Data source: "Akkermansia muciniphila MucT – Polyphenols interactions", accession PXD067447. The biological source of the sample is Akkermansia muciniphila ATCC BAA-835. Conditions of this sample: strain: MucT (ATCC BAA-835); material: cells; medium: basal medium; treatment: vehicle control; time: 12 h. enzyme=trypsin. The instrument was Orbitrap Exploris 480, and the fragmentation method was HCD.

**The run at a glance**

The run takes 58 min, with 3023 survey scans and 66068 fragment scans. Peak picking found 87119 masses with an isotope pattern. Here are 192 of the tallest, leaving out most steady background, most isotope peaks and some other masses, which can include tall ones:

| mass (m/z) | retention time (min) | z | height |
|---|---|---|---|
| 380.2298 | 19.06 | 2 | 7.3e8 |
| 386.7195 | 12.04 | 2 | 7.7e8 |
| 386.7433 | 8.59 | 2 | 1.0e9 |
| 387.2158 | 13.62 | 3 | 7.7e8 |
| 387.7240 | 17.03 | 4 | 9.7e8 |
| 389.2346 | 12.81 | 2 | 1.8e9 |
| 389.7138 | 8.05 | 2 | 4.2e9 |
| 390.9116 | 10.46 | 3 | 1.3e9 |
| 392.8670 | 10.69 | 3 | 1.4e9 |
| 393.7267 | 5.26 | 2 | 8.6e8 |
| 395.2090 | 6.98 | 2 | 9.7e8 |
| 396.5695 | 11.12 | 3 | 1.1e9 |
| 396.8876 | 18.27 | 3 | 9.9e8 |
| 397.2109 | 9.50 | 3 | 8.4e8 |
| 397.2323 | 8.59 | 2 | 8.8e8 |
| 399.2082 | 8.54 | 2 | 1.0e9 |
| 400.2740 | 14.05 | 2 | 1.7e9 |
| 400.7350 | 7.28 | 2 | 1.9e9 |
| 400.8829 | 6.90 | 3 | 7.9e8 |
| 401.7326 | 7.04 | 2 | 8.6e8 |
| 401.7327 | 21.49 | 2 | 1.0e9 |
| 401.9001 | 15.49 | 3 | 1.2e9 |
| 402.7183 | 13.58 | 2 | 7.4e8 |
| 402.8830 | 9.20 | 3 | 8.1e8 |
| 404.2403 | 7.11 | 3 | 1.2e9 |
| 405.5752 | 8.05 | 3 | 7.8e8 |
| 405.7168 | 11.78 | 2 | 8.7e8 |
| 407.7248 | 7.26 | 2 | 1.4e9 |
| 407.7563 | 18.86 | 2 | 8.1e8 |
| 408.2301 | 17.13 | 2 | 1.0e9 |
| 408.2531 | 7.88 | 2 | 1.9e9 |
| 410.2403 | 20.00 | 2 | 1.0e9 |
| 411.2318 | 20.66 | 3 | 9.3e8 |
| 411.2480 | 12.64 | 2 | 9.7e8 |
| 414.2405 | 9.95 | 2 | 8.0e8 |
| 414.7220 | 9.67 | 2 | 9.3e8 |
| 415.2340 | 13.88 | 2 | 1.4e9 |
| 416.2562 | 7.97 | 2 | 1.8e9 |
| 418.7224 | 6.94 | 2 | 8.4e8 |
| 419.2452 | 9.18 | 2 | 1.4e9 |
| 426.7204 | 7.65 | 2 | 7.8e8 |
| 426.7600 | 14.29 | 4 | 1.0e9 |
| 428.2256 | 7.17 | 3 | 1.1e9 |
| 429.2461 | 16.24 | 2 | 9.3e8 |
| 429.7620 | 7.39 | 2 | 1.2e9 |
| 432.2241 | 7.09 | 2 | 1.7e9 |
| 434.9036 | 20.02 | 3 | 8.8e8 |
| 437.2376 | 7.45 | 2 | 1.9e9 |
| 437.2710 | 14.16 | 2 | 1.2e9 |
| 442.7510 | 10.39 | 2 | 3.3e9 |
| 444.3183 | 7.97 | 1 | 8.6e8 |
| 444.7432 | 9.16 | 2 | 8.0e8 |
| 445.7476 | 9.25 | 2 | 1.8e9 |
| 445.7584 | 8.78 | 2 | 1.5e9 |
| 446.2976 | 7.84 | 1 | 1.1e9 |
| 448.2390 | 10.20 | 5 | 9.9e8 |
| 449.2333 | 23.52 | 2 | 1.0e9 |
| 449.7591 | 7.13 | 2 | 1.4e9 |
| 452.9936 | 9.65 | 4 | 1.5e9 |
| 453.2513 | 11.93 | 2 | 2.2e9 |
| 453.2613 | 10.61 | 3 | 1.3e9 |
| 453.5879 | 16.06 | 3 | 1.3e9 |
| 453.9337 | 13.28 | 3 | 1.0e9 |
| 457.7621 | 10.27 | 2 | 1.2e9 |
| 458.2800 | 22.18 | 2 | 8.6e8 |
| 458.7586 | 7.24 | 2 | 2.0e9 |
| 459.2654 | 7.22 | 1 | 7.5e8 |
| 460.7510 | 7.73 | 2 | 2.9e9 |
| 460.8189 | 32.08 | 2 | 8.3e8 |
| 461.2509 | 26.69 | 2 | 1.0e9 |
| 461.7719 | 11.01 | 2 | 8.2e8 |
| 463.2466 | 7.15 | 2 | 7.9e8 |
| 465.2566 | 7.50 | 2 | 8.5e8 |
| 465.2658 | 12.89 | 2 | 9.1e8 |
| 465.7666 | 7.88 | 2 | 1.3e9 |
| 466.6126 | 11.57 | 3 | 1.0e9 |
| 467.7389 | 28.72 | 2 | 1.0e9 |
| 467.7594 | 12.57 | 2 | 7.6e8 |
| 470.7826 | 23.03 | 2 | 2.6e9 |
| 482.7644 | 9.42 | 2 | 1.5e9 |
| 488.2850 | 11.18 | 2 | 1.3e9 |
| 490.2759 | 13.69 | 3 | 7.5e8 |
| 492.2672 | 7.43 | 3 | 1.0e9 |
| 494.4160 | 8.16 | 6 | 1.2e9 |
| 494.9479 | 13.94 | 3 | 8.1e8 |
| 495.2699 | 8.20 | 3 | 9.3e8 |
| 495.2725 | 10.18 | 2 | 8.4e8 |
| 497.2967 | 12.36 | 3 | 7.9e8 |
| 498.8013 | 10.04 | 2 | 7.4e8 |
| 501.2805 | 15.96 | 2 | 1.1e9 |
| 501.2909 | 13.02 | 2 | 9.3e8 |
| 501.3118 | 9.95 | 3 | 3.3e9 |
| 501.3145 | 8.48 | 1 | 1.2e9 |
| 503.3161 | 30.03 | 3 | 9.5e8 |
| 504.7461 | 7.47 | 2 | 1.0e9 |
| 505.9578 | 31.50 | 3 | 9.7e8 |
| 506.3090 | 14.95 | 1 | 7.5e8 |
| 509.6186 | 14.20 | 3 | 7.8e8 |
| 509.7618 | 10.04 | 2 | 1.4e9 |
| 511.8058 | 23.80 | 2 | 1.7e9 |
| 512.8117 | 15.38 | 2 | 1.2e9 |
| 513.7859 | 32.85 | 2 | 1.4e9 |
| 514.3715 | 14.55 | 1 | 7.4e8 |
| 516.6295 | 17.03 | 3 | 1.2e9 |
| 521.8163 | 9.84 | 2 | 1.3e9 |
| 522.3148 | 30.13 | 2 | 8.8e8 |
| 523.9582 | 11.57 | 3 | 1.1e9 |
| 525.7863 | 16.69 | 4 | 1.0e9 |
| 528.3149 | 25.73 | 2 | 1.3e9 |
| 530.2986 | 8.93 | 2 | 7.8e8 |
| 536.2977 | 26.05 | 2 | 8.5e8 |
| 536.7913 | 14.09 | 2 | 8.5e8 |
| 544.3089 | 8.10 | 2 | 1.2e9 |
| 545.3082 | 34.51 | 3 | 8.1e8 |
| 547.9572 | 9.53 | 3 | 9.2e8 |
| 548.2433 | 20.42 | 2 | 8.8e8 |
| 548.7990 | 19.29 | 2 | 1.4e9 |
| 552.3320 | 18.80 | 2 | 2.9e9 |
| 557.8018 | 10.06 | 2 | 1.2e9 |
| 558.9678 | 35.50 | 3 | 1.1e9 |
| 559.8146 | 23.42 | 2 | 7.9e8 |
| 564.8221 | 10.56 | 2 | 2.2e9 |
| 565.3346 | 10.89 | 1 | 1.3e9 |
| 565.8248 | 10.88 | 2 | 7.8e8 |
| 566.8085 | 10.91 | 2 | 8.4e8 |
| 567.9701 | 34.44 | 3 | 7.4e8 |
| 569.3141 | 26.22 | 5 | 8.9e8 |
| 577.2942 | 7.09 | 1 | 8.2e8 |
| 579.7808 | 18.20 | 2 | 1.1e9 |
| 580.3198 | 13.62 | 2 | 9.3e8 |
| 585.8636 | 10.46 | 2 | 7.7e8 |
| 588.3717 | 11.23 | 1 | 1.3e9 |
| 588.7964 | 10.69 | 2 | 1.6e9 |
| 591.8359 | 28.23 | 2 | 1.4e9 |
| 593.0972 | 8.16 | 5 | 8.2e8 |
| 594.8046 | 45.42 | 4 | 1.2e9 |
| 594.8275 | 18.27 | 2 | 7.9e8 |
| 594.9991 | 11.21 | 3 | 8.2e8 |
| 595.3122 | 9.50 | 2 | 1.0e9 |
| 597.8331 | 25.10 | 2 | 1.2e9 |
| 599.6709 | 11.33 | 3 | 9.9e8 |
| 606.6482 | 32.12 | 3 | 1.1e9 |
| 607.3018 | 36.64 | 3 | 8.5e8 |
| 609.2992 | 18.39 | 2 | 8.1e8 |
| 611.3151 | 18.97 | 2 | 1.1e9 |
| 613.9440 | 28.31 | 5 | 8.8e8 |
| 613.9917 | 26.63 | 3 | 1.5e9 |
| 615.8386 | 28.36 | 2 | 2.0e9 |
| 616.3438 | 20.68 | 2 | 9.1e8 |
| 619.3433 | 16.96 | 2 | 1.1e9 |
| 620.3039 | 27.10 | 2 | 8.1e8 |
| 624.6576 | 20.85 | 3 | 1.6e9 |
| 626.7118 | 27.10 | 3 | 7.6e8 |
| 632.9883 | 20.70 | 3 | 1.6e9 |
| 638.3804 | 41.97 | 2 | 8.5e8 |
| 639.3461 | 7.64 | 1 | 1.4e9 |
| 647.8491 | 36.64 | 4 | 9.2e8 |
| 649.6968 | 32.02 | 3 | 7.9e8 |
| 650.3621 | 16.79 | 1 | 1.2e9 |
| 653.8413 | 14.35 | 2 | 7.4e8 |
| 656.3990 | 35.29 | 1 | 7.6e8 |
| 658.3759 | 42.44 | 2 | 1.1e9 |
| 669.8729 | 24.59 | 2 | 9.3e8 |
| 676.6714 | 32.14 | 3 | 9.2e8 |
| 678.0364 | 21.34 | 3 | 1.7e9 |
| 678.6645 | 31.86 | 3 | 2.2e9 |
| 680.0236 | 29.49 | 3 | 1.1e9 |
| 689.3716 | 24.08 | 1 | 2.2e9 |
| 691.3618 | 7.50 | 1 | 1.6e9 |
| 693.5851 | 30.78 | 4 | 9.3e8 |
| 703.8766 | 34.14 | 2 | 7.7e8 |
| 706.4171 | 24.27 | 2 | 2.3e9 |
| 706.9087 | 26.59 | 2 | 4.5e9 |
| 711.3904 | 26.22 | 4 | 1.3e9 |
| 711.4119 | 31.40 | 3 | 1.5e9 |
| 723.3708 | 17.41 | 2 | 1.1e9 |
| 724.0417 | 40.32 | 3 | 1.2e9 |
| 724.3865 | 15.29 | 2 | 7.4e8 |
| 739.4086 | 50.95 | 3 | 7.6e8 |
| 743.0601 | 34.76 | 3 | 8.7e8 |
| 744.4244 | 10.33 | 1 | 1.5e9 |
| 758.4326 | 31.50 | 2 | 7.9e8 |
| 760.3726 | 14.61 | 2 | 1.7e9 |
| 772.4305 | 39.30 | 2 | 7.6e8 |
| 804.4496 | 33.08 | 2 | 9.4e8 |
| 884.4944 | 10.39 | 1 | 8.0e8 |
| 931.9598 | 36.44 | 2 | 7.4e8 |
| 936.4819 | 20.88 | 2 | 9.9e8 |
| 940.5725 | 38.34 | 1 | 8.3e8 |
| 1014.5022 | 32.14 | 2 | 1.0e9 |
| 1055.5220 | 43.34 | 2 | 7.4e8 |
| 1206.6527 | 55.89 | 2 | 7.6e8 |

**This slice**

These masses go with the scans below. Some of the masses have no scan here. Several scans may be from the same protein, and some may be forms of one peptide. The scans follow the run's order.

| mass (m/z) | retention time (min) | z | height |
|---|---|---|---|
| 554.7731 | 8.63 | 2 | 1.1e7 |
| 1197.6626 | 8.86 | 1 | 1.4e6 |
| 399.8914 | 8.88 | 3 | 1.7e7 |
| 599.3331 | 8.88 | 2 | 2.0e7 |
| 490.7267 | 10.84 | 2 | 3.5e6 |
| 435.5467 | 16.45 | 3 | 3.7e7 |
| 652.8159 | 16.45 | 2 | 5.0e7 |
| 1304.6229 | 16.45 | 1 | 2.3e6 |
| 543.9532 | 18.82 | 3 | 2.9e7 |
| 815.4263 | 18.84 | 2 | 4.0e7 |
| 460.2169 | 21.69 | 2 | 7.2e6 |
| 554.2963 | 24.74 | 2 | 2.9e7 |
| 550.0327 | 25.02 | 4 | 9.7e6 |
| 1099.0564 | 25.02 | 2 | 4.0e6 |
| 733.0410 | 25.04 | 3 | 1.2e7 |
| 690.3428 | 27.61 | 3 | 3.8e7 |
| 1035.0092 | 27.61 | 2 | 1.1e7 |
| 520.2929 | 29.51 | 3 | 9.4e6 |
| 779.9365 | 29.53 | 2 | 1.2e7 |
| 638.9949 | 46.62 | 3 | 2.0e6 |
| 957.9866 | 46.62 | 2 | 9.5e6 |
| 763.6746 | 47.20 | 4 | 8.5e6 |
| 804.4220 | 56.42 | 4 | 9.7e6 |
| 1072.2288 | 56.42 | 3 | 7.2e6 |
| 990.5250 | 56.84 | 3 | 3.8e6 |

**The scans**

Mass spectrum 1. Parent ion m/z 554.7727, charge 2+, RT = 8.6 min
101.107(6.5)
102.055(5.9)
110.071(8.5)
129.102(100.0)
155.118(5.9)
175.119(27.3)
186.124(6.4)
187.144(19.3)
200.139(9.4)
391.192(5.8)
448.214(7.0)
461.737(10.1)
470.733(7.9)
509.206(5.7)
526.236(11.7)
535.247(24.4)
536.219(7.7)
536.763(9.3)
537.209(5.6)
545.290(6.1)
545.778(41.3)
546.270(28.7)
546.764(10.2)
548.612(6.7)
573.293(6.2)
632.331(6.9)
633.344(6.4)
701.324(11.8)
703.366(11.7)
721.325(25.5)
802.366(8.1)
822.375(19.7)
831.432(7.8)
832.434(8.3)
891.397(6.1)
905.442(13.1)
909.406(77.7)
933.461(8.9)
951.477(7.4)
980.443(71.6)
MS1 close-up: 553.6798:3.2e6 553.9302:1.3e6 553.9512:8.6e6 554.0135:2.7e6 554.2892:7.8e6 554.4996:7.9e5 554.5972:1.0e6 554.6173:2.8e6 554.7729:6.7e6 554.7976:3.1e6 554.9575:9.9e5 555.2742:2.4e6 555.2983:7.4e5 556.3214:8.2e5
Peak assignments: [(175.119, "y1 +R"), (448.214, "y4 +SGE"), (535.247, "y5 +S"), (721.325, "y6 +W"), (822.375, "y7 +T"), (909.406, "y8 +S"), (980.443, "y9 +A"), (200.139, "b2 +KA"), (891.397, "y8-H2O"), (101.107, "a1"), (102.055, "E immonium")]
Best match: KASTWSSGER (confidence 99%)
Source protein: Alpha-N-acetylglucosaminidase (Amuc_1220, B2URG0)

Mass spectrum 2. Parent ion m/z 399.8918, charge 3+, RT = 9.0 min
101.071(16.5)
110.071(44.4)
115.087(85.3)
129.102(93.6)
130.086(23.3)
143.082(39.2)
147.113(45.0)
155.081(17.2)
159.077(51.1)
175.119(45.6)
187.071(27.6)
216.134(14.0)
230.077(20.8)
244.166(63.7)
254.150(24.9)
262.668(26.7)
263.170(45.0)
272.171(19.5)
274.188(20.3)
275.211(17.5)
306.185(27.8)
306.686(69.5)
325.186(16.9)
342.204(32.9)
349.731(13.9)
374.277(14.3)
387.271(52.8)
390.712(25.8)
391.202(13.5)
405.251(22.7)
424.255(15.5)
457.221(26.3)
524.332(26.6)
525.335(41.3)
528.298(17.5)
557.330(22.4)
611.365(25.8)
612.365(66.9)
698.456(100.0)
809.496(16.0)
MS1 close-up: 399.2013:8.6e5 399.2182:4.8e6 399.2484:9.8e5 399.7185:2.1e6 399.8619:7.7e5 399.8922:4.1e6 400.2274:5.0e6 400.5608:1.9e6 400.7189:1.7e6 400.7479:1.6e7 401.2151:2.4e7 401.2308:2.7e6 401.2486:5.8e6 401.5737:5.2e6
Peak assignments: [(147.113, "y1 +K"), (275.211, "y2 +K"), (374.277, "y3 +V"), (698.456, "y6 +PNL"), (349.731, "y6^2+"), (528.298, "y9^2+ +NDQ"), (143.082, "b2 +AA"), (129.102, "y1-H2O"), (130.086, "y1-NH3"), (809.496, "y7-NH3"), (405.251, "y7-NH3^2+"), (115.087, "a2"), (325.186, "int PNL"), (424.255, "int PNLV"), (101.071, "Q immonium")]
Best match: AANDQPNLVKK (confidence 99%)
Source protein: Alpha-N-acetylglucosaminidase (Amuc_1220, B2URG0)

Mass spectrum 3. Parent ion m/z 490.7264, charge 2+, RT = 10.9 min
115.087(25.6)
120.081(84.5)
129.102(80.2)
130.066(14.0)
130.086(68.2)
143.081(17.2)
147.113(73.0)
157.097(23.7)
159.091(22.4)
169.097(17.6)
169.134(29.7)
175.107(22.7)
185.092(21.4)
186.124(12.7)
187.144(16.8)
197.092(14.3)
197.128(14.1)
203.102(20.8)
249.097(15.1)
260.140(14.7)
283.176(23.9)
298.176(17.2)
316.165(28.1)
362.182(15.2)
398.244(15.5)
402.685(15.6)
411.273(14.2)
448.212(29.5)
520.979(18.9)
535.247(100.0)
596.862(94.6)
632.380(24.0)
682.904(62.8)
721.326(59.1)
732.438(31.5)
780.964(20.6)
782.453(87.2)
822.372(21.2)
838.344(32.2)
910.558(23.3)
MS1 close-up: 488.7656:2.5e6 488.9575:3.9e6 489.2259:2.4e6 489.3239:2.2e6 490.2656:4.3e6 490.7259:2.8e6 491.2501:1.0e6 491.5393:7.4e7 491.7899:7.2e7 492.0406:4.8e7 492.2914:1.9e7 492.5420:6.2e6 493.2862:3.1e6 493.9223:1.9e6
Against scan 1, this peptide measures about 128.09 Da lighter. The peaks in common include scan 1's y4, y5, y6 and y7.
Peak assignments: [(448.212, "y4"), (535.247, "y5 +S"), (721.326, "y6 +W"), (822.372, "y7 +T"), (402.685, "y7-H2O^2+"), (159.091, "W immonium")]
Best match: ASTWSSGER (confidence 99%)
Source protein: Alpha-N-acetylglucosaminidase (Amuc_1220, B2URG0)

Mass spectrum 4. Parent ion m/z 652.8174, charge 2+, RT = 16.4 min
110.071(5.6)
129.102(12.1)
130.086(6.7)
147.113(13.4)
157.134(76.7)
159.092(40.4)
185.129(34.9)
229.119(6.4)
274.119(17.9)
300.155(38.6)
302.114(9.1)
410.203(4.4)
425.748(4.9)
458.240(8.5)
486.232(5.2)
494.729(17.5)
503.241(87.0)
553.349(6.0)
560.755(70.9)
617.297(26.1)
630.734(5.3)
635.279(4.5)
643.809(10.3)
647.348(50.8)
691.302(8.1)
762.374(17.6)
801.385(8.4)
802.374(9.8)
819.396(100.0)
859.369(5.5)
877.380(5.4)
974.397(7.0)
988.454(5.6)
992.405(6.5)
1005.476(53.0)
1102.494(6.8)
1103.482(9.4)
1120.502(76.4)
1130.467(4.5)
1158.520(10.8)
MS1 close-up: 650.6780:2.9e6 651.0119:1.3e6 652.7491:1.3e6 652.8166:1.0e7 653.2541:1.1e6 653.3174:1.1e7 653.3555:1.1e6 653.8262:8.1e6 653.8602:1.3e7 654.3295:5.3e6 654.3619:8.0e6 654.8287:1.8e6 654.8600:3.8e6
Peak assignments: [(147.113, "y1 +K"), (647.348, "y5"), (762.374, "y6 +D"), (819.396, "y7 +G"), (410.203, "y7^2+"), (1005.476, "y8 +W"), (503.241, "y8^2+"), (1120.502, "y9 +D"), (560.755, "y9^2+"), (617.297, "y10^2+ +L"), (185.129, "b2 +AL"), (300.155, "b3 +D"), (486.232, "b4 +W"), (1158.520, "b10"), (129.102, "y1-H2O"), (130.086, "y1-NH3"), (801.385, "y7-H2O"), (802.374, "y7-NH3"), (988.454, "y8-NH3"), (494.729, "y8-NH3^2+"), (1102.494, "y9-H2O"), (1103.482, "y9-NH3"), (157.134, "a2"), (458.240, "a4"), (643.809, "precursor-H2O^2+"), (229.119, "int LD"), (274.119, "int DW-CO"), (302.114, "int DW"), (159.092, "W immonium")]
Best match: ALDWGDSRQEK (confidence 99%)
Source protein: Alpha-N-acetylglucosaminidase (Amuc_1220, B2URG0)

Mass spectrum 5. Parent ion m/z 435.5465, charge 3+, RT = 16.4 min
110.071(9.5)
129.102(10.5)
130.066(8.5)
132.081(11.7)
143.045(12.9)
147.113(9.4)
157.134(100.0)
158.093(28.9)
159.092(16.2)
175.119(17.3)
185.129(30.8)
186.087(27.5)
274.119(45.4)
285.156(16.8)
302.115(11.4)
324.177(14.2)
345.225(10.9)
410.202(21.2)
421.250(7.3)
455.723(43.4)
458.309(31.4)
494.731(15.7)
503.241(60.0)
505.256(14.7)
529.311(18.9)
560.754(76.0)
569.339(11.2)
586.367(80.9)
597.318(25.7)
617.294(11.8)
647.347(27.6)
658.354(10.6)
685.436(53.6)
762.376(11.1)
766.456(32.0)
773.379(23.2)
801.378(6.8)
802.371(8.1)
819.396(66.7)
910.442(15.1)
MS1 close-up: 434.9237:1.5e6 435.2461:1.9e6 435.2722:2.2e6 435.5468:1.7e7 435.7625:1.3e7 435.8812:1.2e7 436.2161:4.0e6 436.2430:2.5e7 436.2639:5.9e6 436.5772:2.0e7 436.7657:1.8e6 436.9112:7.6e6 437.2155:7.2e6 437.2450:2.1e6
The same neutral mass as scan 4, in a different charge state and at about the same time. Shared peaks include that scan's y1, y5, y6, y7, y7^2+, y8^2+, y9^2+ and y10^2+.
Peak assignments: [(147.113, "y1 +K"), (647.347, "y5"), (324.177, "y5^2+"), (762.376, "y6 +D"), (819.396, "y7 +G"), (410.202, "y7^2+"), (503.241, "y8^2+ +W"), (560.754, "y9^2+ +D"), (617.294, "y10^2+ +L"), (185.129, "b2 +AL"), (129.102, "y1-H2O"), (130.066, "y2-NH3^2+"), (801.378, "y7-H2O"), (802.371, "y7-NH3"), (494.731, "y8-NH3^2+"), (157.134, "a2"), (274.119, "int DW-CO"), (302.115, "int DW"), (159.092, "W immonium")]
Best match: ALDWGDSRQEK (confidence 99%)
Source protein: Alpha-N-acetylglucosaminidase (Amuc_1220, B2URG0)
Looks chimeric with: IAIVHDEPGVTR (3+), giving y1 175.119, y5 529.311, y6 658.354, y7 773.379, y8 910.442

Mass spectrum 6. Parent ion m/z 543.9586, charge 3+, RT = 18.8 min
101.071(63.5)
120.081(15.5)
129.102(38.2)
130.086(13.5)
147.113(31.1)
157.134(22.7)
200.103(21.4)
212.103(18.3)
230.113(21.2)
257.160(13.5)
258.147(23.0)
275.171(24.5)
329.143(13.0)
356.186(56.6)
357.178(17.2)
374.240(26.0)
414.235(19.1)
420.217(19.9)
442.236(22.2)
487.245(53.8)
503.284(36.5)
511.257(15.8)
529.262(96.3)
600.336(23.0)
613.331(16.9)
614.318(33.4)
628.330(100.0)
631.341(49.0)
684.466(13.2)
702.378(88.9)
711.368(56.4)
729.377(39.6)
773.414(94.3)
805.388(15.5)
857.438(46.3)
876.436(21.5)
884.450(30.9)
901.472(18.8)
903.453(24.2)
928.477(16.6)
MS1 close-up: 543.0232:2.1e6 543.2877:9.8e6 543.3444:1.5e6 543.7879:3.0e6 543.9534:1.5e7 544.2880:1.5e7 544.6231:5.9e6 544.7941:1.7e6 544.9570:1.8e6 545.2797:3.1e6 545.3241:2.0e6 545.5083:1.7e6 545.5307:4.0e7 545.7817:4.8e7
Peak assignments: [(147.113, "y1 +K"), (275.171, "y2 +Q"), (374.240, "y3 +V"), (503.284, "y4 +E"), (631.341, "y5 +Q"), (702.378, "y6 +A"), (773.414, "y7 +A"), (901.472, "y8 +Q"), (414.235, "b4"), (529.262, "b5 +D"), (628.330, "b6 +V"), (729.377, "b7 +T"), (857.438, "b8 +Q"), (928.477, "b9 +A"), (129.102, "y1-H2O"), (130.086, "y1-NH3"), (257.160, "y2-H2O"), (258.147, "y2-NH3"), (613.331, "y5-H2O"), (614.318, "y5-NH3"), (884.450, "y8-NH3"), (442.236, "y8-H2O^2+"), (711.368, "b7-H2O"), (356.186, "b7-H2O^2+"), (420.217, "b8-H2O^2+"), (600.336, "a6"), (200.103, "int QA"), (212.103, "int TQ-H2O"), (230.113, "int TQ"), (329.143, "int AQE"), (357.178, "int QEV"), (101.071, "Q immonium")]
Best match: KGDIDVTQAAQEVQK (confidence 90%)
Source protein: Alpha-N-acetylglucosaminidase (Amuc_1220, B2URG0)

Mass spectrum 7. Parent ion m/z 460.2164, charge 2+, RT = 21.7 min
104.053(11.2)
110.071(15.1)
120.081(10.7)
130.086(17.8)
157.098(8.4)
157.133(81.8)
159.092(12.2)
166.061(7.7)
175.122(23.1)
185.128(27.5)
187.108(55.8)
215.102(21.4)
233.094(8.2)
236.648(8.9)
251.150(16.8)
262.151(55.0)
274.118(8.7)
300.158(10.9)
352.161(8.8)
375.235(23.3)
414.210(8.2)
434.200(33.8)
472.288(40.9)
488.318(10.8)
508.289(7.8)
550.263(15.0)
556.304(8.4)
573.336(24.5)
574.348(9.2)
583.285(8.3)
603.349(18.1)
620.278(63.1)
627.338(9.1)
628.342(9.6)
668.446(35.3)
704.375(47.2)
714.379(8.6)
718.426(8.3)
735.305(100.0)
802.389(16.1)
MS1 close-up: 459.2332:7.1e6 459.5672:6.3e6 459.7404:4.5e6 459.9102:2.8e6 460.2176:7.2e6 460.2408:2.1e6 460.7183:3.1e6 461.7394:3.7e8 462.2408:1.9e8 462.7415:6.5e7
Against scan 5, this peptide measures about 385.20 Da lighter. The peaks in common include that scan's b2. Shifted by that mass: scan 5's y5 to 262.151 (y2 here), y7 to 434.200 (y4 here).
Peak assignments: [(175.122, "y1 +R"), (262.151, "y2 +S"), (434.200, "y4 +GD"), (620.278, "y5 +W"), (735.305, "y6 +D"), (185.128, "b2 +AL"), (300.158, "b3 +D"), (157.133, "a2"), (159.092, "W immonium")]
Best match: ALDWGDSR (confidence 99%)
Source protein: Alpha-N-acetylglucosaminidase (Amuc_1220, B2URG0)
Looks chimeric with: DVMTPLSR (2+), giving b2 215.102, y3 375.235, y4 472.288, y5 573.336, y6 704.375

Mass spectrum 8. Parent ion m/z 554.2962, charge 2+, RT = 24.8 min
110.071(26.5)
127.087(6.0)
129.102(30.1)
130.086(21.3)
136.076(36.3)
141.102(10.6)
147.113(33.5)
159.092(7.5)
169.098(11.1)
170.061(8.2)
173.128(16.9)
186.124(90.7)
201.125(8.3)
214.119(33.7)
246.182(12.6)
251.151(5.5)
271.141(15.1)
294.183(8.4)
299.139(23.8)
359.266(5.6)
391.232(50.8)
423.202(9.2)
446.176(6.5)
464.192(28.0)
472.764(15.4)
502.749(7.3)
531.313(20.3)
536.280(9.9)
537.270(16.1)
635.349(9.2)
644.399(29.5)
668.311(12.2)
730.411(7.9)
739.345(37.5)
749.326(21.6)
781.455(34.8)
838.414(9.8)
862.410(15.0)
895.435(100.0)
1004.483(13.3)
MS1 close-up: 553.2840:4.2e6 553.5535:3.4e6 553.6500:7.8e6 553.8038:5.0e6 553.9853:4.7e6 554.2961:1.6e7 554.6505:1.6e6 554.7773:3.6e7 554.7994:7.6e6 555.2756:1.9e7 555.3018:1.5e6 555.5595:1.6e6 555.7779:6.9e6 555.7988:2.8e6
Peak assignments: [(147.113, "y1 +K"), (246.182, "y2 +V"), (359.266, "y3 +I"), (531.313, "y5 +GD"), (644.399, "y6 +L"), (781.455, "y7 +H"), (391.232, "y7^2+"), (472.764, "y8^2+ +Y"), (464.192, "b3 +YYH"), (749.326, "b6 +LGD"), (862.410, "b7 +I"), (129.102, "y1-H2O"), (130.086, "y1-NH3"), (299.139, "a2"), (251.151, "int HL"), (423.202, "int HLGD"), (110.071, "H immonium"), (136.076, "Y immonium")]
Best match: YYHLGDIVK (confidence 99%)
Source protein: Alpha-N-acetylglucosaminidase (Amuc_1220, B2URG0)
Looks chimeric with: NVGVAMNEFK (2+), giving b2 214.119, b3 271.141, y2 294.183, y4 537.270, y5 668.311, y6 739.345, y7 838.414, y8 895.435

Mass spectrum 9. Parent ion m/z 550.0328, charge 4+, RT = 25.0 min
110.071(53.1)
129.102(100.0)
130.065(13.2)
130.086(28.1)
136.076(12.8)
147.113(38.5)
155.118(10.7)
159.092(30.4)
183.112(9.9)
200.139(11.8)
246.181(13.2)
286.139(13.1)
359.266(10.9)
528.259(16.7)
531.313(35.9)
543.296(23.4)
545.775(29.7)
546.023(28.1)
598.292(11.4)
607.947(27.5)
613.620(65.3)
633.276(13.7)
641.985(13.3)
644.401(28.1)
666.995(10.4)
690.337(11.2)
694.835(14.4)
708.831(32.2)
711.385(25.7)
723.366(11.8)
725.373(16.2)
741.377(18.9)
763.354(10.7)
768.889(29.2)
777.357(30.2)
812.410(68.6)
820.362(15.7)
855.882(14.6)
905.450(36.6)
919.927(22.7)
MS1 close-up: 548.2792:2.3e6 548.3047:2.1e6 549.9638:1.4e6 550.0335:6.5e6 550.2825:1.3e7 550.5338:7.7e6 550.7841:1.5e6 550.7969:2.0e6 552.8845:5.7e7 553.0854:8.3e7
Compared with scan 8, this peptide measures about 1089.52 Da heavier. Recurring here: that scan's y1, y2, y3, y5 and y6.
Peak assignments: [(147.113, "y1 +K"), (246.181, "y2 +V"), (359.266, "y3 +I"), (531.313, "y5 +GD"), (644.401, "y6 +L"), (725.373, "y12^2+"), (768.889, "y13^2+ +S"), (812.410, "y14^2+ +S"), (905.450, "y15^2+ +W"), (690.337, "y18^3+ +AST"), (200.139, "b2 +KA"), (708.831, "b12^2+"), (777.357, "b13^2+ +H"), (919.927, "b16^2+ +LGD"), (613.620, "b16^3+"), (129.102, "y1-H2O"), (130.086, "y1-NH3"), (183.112, "b2-NH3"), (286.139, "int LGD"), (110.071, "H immonium"), (136.076, "Y immonium"), (159.092, "W immonium")]
Best match: KASTWSSGERYYHLGDIVK (confidence 99%)
Source protein: Alpha-N-acetylglucosaminidase (Amuc_1220, B2URG0)

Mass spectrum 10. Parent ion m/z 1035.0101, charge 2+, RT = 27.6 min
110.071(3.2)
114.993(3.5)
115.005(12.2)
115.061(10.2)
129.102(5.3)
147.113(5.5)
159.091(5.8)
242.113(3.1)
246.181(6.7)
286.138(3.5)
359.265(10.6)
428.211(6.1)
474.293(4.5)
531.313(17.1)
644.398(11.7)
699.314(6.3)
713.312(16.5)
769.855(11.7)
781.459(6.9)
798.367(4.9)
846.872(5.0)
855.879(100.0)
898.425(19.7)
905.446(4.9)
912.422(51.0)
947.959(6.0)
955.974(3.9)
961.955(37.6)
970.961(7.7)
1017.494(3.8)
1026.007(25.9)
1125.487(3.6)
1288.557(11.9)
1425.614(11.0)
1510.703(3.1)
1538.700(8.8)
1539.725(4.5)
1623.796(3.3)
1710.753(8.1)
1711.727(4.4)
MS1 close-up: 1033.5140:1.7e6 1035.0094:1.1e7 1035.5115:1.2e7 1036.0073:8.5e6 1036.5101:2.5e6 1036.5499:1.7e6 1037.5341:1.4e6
Compared with scan 9, this peptide measures about 128.10 Da lighter. Shared peaks include scan 9's y1, y2, y3, y5, y6 and y15^2+. Shifted by that mass, divided by the ion's charge: that scan's b13^2+ to 713.312 (b12^2+ here), b16^2+ to 855.879 (b15^2+ here).
Peak assignments: [(147.113, "y1 +K"), (246.181, "y2 +V"), (359.265, "y3 +I"), (474.293, "y4 +D"), (531.313, "y5 +G"), (644.398, "y6 +L"), (781.459, "y7 +H"), (905.446, "y15^2+"), (955.974, "y16^2+ +T"), (1125.487, "b10"), (1288.557, "b11 +Y"), (1425.614, "b12 +H"), (713.312, "b12^2+"), (1538.700, "b13 +L"), (769.855, "b13^2+"), (798.367, "b14^2+ +G"), (1710.753, "b15 +D"), (855.879, "b15^2+"), (912.422, "b16^2+ +I"), (961.955, "b17^2+ +V"), (129.102, "y1-H2O"), (242.113, "b3-H2O"), (846.872, "b15-H2O^2+"), (1510.703, "a13"), (1026.007, "precursor-H2O^2+"), (286.138, "int LGD"), (110.071, "H immonium"), (159.091, "W immonium")]
Best match: ASTWSSGERYYHLGDIVK (confidence 99%)
Source protein: Alpha-N-acetylglucosaminidase (Amuc_1220, B2URG0)

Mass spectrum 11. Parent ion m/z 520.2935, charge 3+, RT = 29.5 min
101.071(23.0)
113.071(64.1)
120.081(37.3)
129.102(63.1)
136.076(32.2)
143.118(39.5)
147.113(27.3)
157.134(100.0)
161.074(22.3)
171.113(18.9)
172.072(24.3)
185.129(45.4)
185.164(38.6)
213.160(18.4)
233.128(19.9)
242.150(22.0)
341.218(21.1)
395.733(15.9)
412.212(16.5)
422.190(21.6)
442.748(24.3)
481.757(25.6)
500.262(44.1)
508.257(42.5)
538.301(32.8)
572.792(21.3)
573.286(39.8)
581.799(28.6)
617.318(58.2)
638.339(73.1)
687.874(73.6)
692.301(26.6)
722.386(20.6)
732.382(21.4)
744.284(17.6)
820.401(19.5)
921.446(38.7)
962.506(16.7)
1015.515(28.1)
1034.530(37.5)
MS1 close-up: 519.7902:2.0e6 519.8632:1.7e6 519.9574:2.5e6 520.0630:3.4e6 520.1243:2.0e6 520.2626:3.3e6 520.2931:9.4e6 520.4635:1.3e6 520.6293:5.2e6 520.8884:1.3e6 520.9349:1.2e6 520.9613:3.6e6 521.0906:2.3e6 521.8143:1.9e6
Peak assignments: [(147.113, "y1 +K"), (692.301, "y7"), (820.401, "y8 +K"), (921.446, "y9 +T"), (1034.530, "y10 +L"), (581.799, "y11^2+ +Q"), (638.339, "y12^2+ +L"), (687.874, "y13^2+ +V"), (185.129, "b2 +AL"), (129.102, "y1-H2O"), (572.792, "y11-H2O^2+"), (573.286, "y11-NH3^2+"), (157.134, "a2"), (341.218, "int VLQ"), (101.071, "Q immonium")]
Best match: ALVLQLTKDMANGGK (confidence 99%)
Source protein: Alpha-N-acetylglucosaminidase (Amuc_1220, B2URG0)

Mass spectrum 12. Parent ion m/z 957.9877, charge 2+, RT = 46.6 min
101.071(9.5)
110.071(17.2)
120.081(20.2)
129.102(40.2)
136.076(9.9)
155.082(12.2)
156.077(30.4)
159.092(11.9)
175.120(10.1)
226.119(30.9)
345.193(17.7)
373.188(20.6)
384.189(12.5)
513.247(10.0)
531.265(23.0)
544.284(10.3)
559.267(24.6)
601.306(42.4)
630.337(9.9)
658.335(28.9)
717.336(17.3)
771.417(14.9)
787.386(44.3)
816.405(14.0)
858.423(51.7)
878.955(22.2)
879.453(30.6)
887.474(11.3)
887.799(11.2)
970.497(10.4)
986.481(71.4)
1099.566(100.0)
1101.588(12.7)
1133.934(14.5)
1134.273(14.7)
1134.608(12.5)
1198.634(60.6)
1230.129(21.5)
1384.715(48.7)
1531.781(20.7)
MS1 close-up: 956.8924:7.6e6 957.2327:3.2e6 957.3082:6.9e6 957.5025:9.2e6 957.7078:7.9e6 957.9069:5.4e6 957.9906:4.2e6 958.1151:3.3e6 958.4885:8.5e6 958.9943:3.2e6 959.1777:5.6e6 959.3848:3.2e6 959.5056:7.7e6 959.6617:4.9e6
Peak assignments: [(175.120, "y1 +R"), (544.284, "y5"), (601.306, "y6 +G"), (787.386, "y7 +W"), (858.423, "y8 +A"), (986.481, "y9 +Q"), (1099.566, "y10 +I"), (1198.634, "y11 +V"), (1384.715, "y12 +W"), (1531.781, "y13 +F"), (878.955, "y16^2+ +PGA"), (384.189, "b5"), (717.336, "b7 +FW"), (816.405, "b8 +V"), (513.247, "b6-H2O"), (155.082, "int PG"), (226.119, "int PGA"), (373.188, "int PGAF"), (559.267, "int PGAFW"), (658.335, "int PGAFWV"), (101.071, "Q immonium"), (120.081, "F immonium"), (159.092, "W immonium"), (879.453, "y16^2+ 13C")]
Best match: ASPGAFWVIQAWGGNPTR (confidence 99%)
Source protein: Alpha-N-acetylglucosaminidase (Amuc_1220, B2URG0)

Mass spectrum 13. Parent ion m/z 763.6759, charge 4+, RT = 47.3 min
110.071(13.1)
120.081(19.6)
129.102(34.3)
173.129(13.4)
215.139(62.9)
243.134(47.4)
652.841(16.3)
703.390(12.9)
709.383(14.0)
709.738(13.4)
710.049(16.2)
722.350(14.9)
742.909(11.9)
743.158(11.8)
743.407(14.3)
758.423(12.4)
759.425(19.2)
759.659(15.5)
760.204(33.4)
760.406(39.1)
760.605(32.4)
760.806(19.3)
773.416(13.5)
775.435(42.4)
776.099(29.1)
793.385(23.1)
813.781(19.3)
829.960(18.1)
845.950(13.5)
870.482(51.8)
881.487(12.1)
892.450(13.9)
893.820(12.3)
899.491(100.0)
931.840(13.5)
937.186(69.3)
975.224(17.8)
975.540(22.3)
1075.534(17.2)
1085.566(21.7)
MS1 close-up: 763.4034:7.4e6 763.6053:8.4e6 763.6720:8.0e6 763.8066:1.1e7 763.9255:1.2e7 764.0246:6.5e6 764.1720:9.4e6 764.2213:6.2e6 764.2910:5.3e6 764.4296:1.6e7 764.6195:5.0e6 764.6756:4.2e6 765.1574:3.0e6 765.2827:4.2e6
Peak assignments: [(758.423, "y7"), (1075.534, "y10 +DMA"), (652.841, "y12^2+ +TK"), (709.383, "y13^2+ +L"), (773.416, "y14^2+ +Q"), (829.960, "y15^2+ +L"), (775.435, "y21^3+"), (813.781, "y22^3+ +D"), (870.482, "y24^3+ +GL"), (899.491, "y25^3+ +S"), (937.186, "y26^3+ +L"), (243.134, "b2 +EL"), (215.139, "a2"), (759.425, "precursor-NH3^4+")]
Best match: ELLSGLDPERALVLQLTKDMANGGKNLR (confidence 90%)
Source protein: Alpha-N-acetylglucosaminidase (Amuc_1220, B2URG0)

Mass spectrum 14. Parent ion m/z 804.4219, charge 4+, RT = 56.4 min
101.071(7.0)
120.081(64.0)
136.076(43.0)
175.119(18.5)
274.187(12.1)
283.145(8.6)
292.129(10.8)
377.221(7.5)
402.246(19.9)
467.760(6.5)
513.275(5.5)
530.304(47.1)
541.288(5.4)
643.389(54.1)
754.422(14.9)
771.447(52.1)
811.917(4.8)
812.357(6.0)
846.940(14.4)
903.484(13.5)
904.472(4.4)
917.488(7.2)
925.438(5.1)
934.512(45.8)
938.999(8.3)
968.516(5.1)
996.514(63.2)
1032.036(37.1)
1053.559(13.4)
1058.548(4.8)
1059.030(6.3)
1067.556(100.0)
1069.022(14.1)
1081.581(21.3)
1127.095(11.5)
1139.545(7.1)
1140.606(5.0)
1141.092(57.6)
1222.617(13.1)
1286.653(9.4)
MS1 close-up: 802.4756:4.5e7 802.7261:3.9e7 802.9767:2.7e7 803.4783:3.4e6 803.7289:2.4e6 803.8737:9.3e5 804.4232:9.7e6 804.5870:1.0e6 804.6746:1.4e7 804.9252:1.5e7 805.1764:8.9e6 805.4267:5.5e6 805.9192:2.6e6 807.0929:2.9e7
Peak assignments: [(175.119, "y1 +R"), (274.187, "y2 +V"), (402.246, "y3 +Q"), (530.304, "y4 +Q"), (643.389, "y5 +L"), (771.447, "y6 +Q"), (934.512, "y7 +Y"), (467.760, "y7^2+"), (1081.581, "y8 +F"), (541.288, "y8^2+"), (812.357, "b6"), (925.438, "b7 +L"), (1139.545, "b9 +VD"), (846.940, "b14^2+"), (903.484, "b15^2+ +L"), (938.999, "b16^2+ +A"), (996.514, "b17^2+ +D"), (1032.036, "b18^2+ +A"), (1067.556, "b19^2+ +A"), (1141.092, "b20^2+ +F"), (1222.617, "b21^2+ +Y"), (1286.653, "b22^2+ +Q"), (513.275, "y4-NH3"), (754.422, "y6-NH3"), (917.488, "y7-NH3"), (1058.548, "b19-H2O^2+"), (1059.030, "b19-NH3^2+"), (292.129, "int YQ"), (101.071, "Q immonium"), (120.081, "F immonium"), (136.076, "Y immonium")]
Best match: ETFRYDLVDVVRQALADAAFYQLQQVR (confidence 99%)
Source protein: Alpha-N-acetylglucosaminidase (Amuc_1220, B2URG0)

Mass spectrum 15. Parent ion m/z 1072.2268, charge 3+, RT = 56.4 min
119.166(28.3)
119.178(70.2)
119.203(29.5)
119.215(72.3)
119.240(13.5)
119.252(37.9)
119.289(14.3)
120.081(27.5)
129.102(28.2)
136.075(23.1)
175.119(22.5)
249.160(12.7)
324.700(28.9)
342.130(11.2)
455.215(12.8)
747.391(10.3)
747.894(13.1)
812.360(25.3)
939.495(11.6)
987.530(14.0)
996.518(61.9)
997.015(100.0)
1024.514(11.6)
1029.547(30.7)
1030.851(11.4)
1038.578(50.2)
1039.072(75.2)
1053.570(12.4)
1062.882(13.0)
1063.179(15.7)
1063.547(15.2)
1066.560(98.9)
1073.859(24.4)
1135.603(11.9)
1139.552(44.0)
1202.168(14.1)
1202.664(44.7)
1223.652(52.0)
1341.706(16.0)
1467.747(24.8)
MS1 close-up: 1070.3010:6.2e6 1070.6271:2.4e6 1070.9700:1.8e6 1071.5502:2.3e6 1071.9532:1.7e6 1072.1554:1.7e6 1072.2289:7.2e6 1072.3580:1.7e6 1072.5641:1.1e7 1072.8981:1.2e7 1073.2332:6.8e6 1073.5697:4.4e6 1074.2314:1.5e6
Same neutral mass as scan 14, at another charge and at about the same time. Recurring here: scan 14's b6, b9, b17^2+ and y1.
Peak assignments: [(175.119, "y1 +R"), (1223.652, "y10"), (939.495, "y16^2+"), (1038.578, "y18^2+ +VV"), (1202.168, "y21^2+ +LVD"), (812.360, "b6"), (1024.514, "b8 +LV"), (1139.552, "b9 +D"), (747.391, "b12^2+ +VVR"), (996.518, "b17^2+"), (1135.603, "y9-NH3"), (1066.560, "precursor-NH3^3+"), (120.081, "F immonium"), (136.075, "Y immonium"), (747.894, "b12^2+ 13C"), (997.015, "b17^2+ 13C"), (1039.072, "y18^2+ 13C")]
Best match: ETFRYDLVDVVRQALADAAFYQLQQVR (confidence 90%)
Source protein: Alpha-N-acetylglucosaminidase (Amuc_1220, B2URG0)

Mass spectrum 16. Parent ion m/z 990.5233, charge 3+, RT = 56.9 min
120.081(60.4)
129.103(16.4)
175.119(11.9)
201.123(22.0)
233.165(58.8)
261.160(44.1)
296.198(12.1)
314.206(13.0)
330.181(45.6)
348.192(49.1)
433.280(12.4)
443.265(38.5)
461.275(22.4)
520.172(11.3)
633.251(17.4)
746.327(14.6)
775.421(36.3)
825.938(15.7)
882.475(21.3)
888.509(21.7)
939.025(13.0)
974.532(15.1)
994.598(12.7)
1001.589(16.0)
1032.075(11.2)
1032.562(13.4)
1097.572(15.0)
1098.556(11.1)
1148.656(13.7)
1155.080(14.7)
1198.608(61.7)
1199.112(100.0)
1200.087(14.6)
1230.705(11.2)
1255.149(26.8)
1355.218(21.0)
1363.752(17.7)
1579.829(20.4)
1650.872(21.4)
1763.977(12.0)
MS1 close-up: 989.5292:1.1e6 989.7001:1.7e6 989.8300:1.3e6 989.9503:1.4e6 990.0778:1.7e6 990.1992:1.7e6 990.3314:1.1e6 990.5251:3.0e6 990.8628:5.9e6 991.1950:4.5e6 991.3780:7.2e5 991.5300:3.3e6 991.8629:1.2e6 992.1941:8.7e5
Peak assignments: [(175.119, "y1 +R"), (775.421, "y6"), (888.509, "y7 +L"), (1001.589, "y8 +L"), (1148.656, "y9 +F"), (1363.752, "y11 +SQ"), (1579.829, "y13 +TD"), (1650.872, "y14 +A"), (825.938, "y14^2+"), (1763.977, "y15 +L"), (882.475, "y15^2+"), (939.025, "y16^2+ +L"), (974.532, "y17^2+ +A"), (1097.572, "y19^2+ +MD"), (1155.080, "y20^2+ +D"), (1198.608, "y21^2+ +S"), (1255.149, "y22^2+ +I"), (1355.218, "y24^2+ +SL"), (261.160, "b2 +FL"), (348.192, "b3 +S"), (461.275, "b4 +L"), (330.181, "b3-H2O"), (443.265, "b4-H2O"), (233.165, "a2"), (433.280, "a4"), (201.123, "int LS"), (296.198, "int LSL-H2O"), (314.206, "int LSL"), (120.081, "F immonium"), (1199.112, "y21^2+ 13C")]
Best match: FLSLISDMDALLATDSQFLLGTWQKR (confidence 99%)
Source protein: Alpha-N-acetylglucosaminidase (Amuc_1220, B2URG0)

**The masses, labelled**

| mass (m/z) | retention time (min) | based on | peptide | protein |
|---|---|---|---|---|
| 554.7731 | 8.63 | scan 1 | KASTWSSGER | Alpha-N-acetylglucosaminidase (B2URG0) |
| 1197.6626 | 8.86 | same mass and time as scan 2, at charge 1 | AANDQPNLVKK | Alpha-N-acetylglucosaminidase (B2URG0) |
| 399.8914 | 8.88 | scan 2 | AANDQPNLVKK | Alpha-N-acetylglucosaminidase (B2URG0) |
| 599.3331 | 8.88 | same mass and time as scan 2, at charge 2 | AANDQPNLVKK | Alpha-N-acetylglucosaminidase (B2URG0) |
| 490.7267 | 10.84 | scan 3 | ASTWSSGER | Alpha-N-acetylglucosaminidase (B2URG0) |
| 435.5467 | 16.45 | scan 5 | ALDWGDSRQEK | Alpha-N-acetylglucosaminidase (B2URG0) |
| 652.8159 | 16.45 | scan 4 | ALDWGDSRQEK | Alpha-N-acetylglucosaminidase (B2URG0) |
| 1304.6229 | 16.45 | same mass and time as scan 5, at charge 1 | ALDWGDSRQEK | Alpha-N-acetylglucosaminidase (B2URG0) |
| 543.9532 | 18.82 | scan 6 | KGDIDVTQAAQEVQK | Alpha-N-acetylglucosaminidase (B2URG0) |
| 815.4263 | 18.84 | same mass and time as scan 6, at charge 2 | KGDIDVTQAAQEVQK | Alpha-N-acetylglucosaminidase (B2URG0) |
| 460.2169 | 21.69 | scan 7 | ALDWGDSR | Alpha-N-acetylglucosaminidase (B2URG0) |
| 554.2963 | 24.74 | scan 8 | YYHLGDIVK | Alpha-N-acetylglucosaminidase (B2URG0) |
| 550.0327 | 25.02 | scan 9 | KASTWSSGERYYHLGDIVK | Alpha-N-acetylglucosaminidase (B2URG0) |
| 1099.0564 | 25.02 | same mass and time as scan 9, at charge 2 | KASTWSSGERYYHLGDIVK | Alpha-N-acetylglucosaminidase (B2URG0) |
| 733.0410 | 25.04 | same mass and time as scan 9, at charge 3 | KASTWSSGERYYHLGDIVK | Alpha-N-acetylglucosaminidase (B2URG0) |
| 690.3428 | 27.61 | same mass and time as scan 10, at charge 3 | ASTWSSGERYYHLGDIVK | Alpha-N-acetylglucosaminidase (B2URG0) |
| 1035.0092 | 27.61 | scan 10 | ASTWSSGERYYHLGDIVK | Alpha-N-acetylglucosaminidase (B2URG0) |
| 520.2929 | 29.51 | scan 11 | ALVLQLTKDMANGGK | Alpha-N-acetylglucosaminidase (B2URG0) |
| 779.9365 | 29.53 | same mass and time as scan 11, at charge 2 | ALVLQLTKDMANGGK | Alpha-N-acetylglucosaminidase (B2URG0) |
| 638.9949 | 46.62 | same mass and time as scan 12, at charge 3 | ASPGAFWVIQAWGGNPTR | Alpha-N-acetylglucosaminidase (B2URG0) |
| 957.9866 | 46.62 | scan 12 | ASPGAFWVIQAWGGNPTR | Alpha-N-acetylglucosaminidase (B2URG0) |
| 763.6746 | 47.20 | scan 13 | ELLSGLDPERALVLQLTKDMANGGKNLR | Alpha-N-acetylglucosaminidase (B2URG0) |
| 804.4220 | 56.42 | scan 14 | ETFRYDLVDVVRQALADAAFYQLQQVR | Alpha-N-acetylglucosaminidase (B2URG0) |
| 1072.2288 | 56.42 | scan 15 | ETFRYDLVDVVRQALADAAFYQLQQVR | Alpha-N-acetylglucosaminidase (B2URG0) |
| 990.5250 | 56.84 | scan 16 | FLSLISDMDALLATDSQFLLGTWQKR | Alpha-N-acetylglucosaminidase (B2URG0) |

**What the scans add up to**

- Scans 1, 2, 3, 4, 5, 6, 7, 8, 9, 10, 11, 12, 13, 14, 15 and 16: 14 peptides of Alpha-N-acetylglucosaminidase (Amuc_1220, B2URG0). These scans cover residues 313-327, 332-377, 507-525, 533-570 and 588-624 of its 852 residues.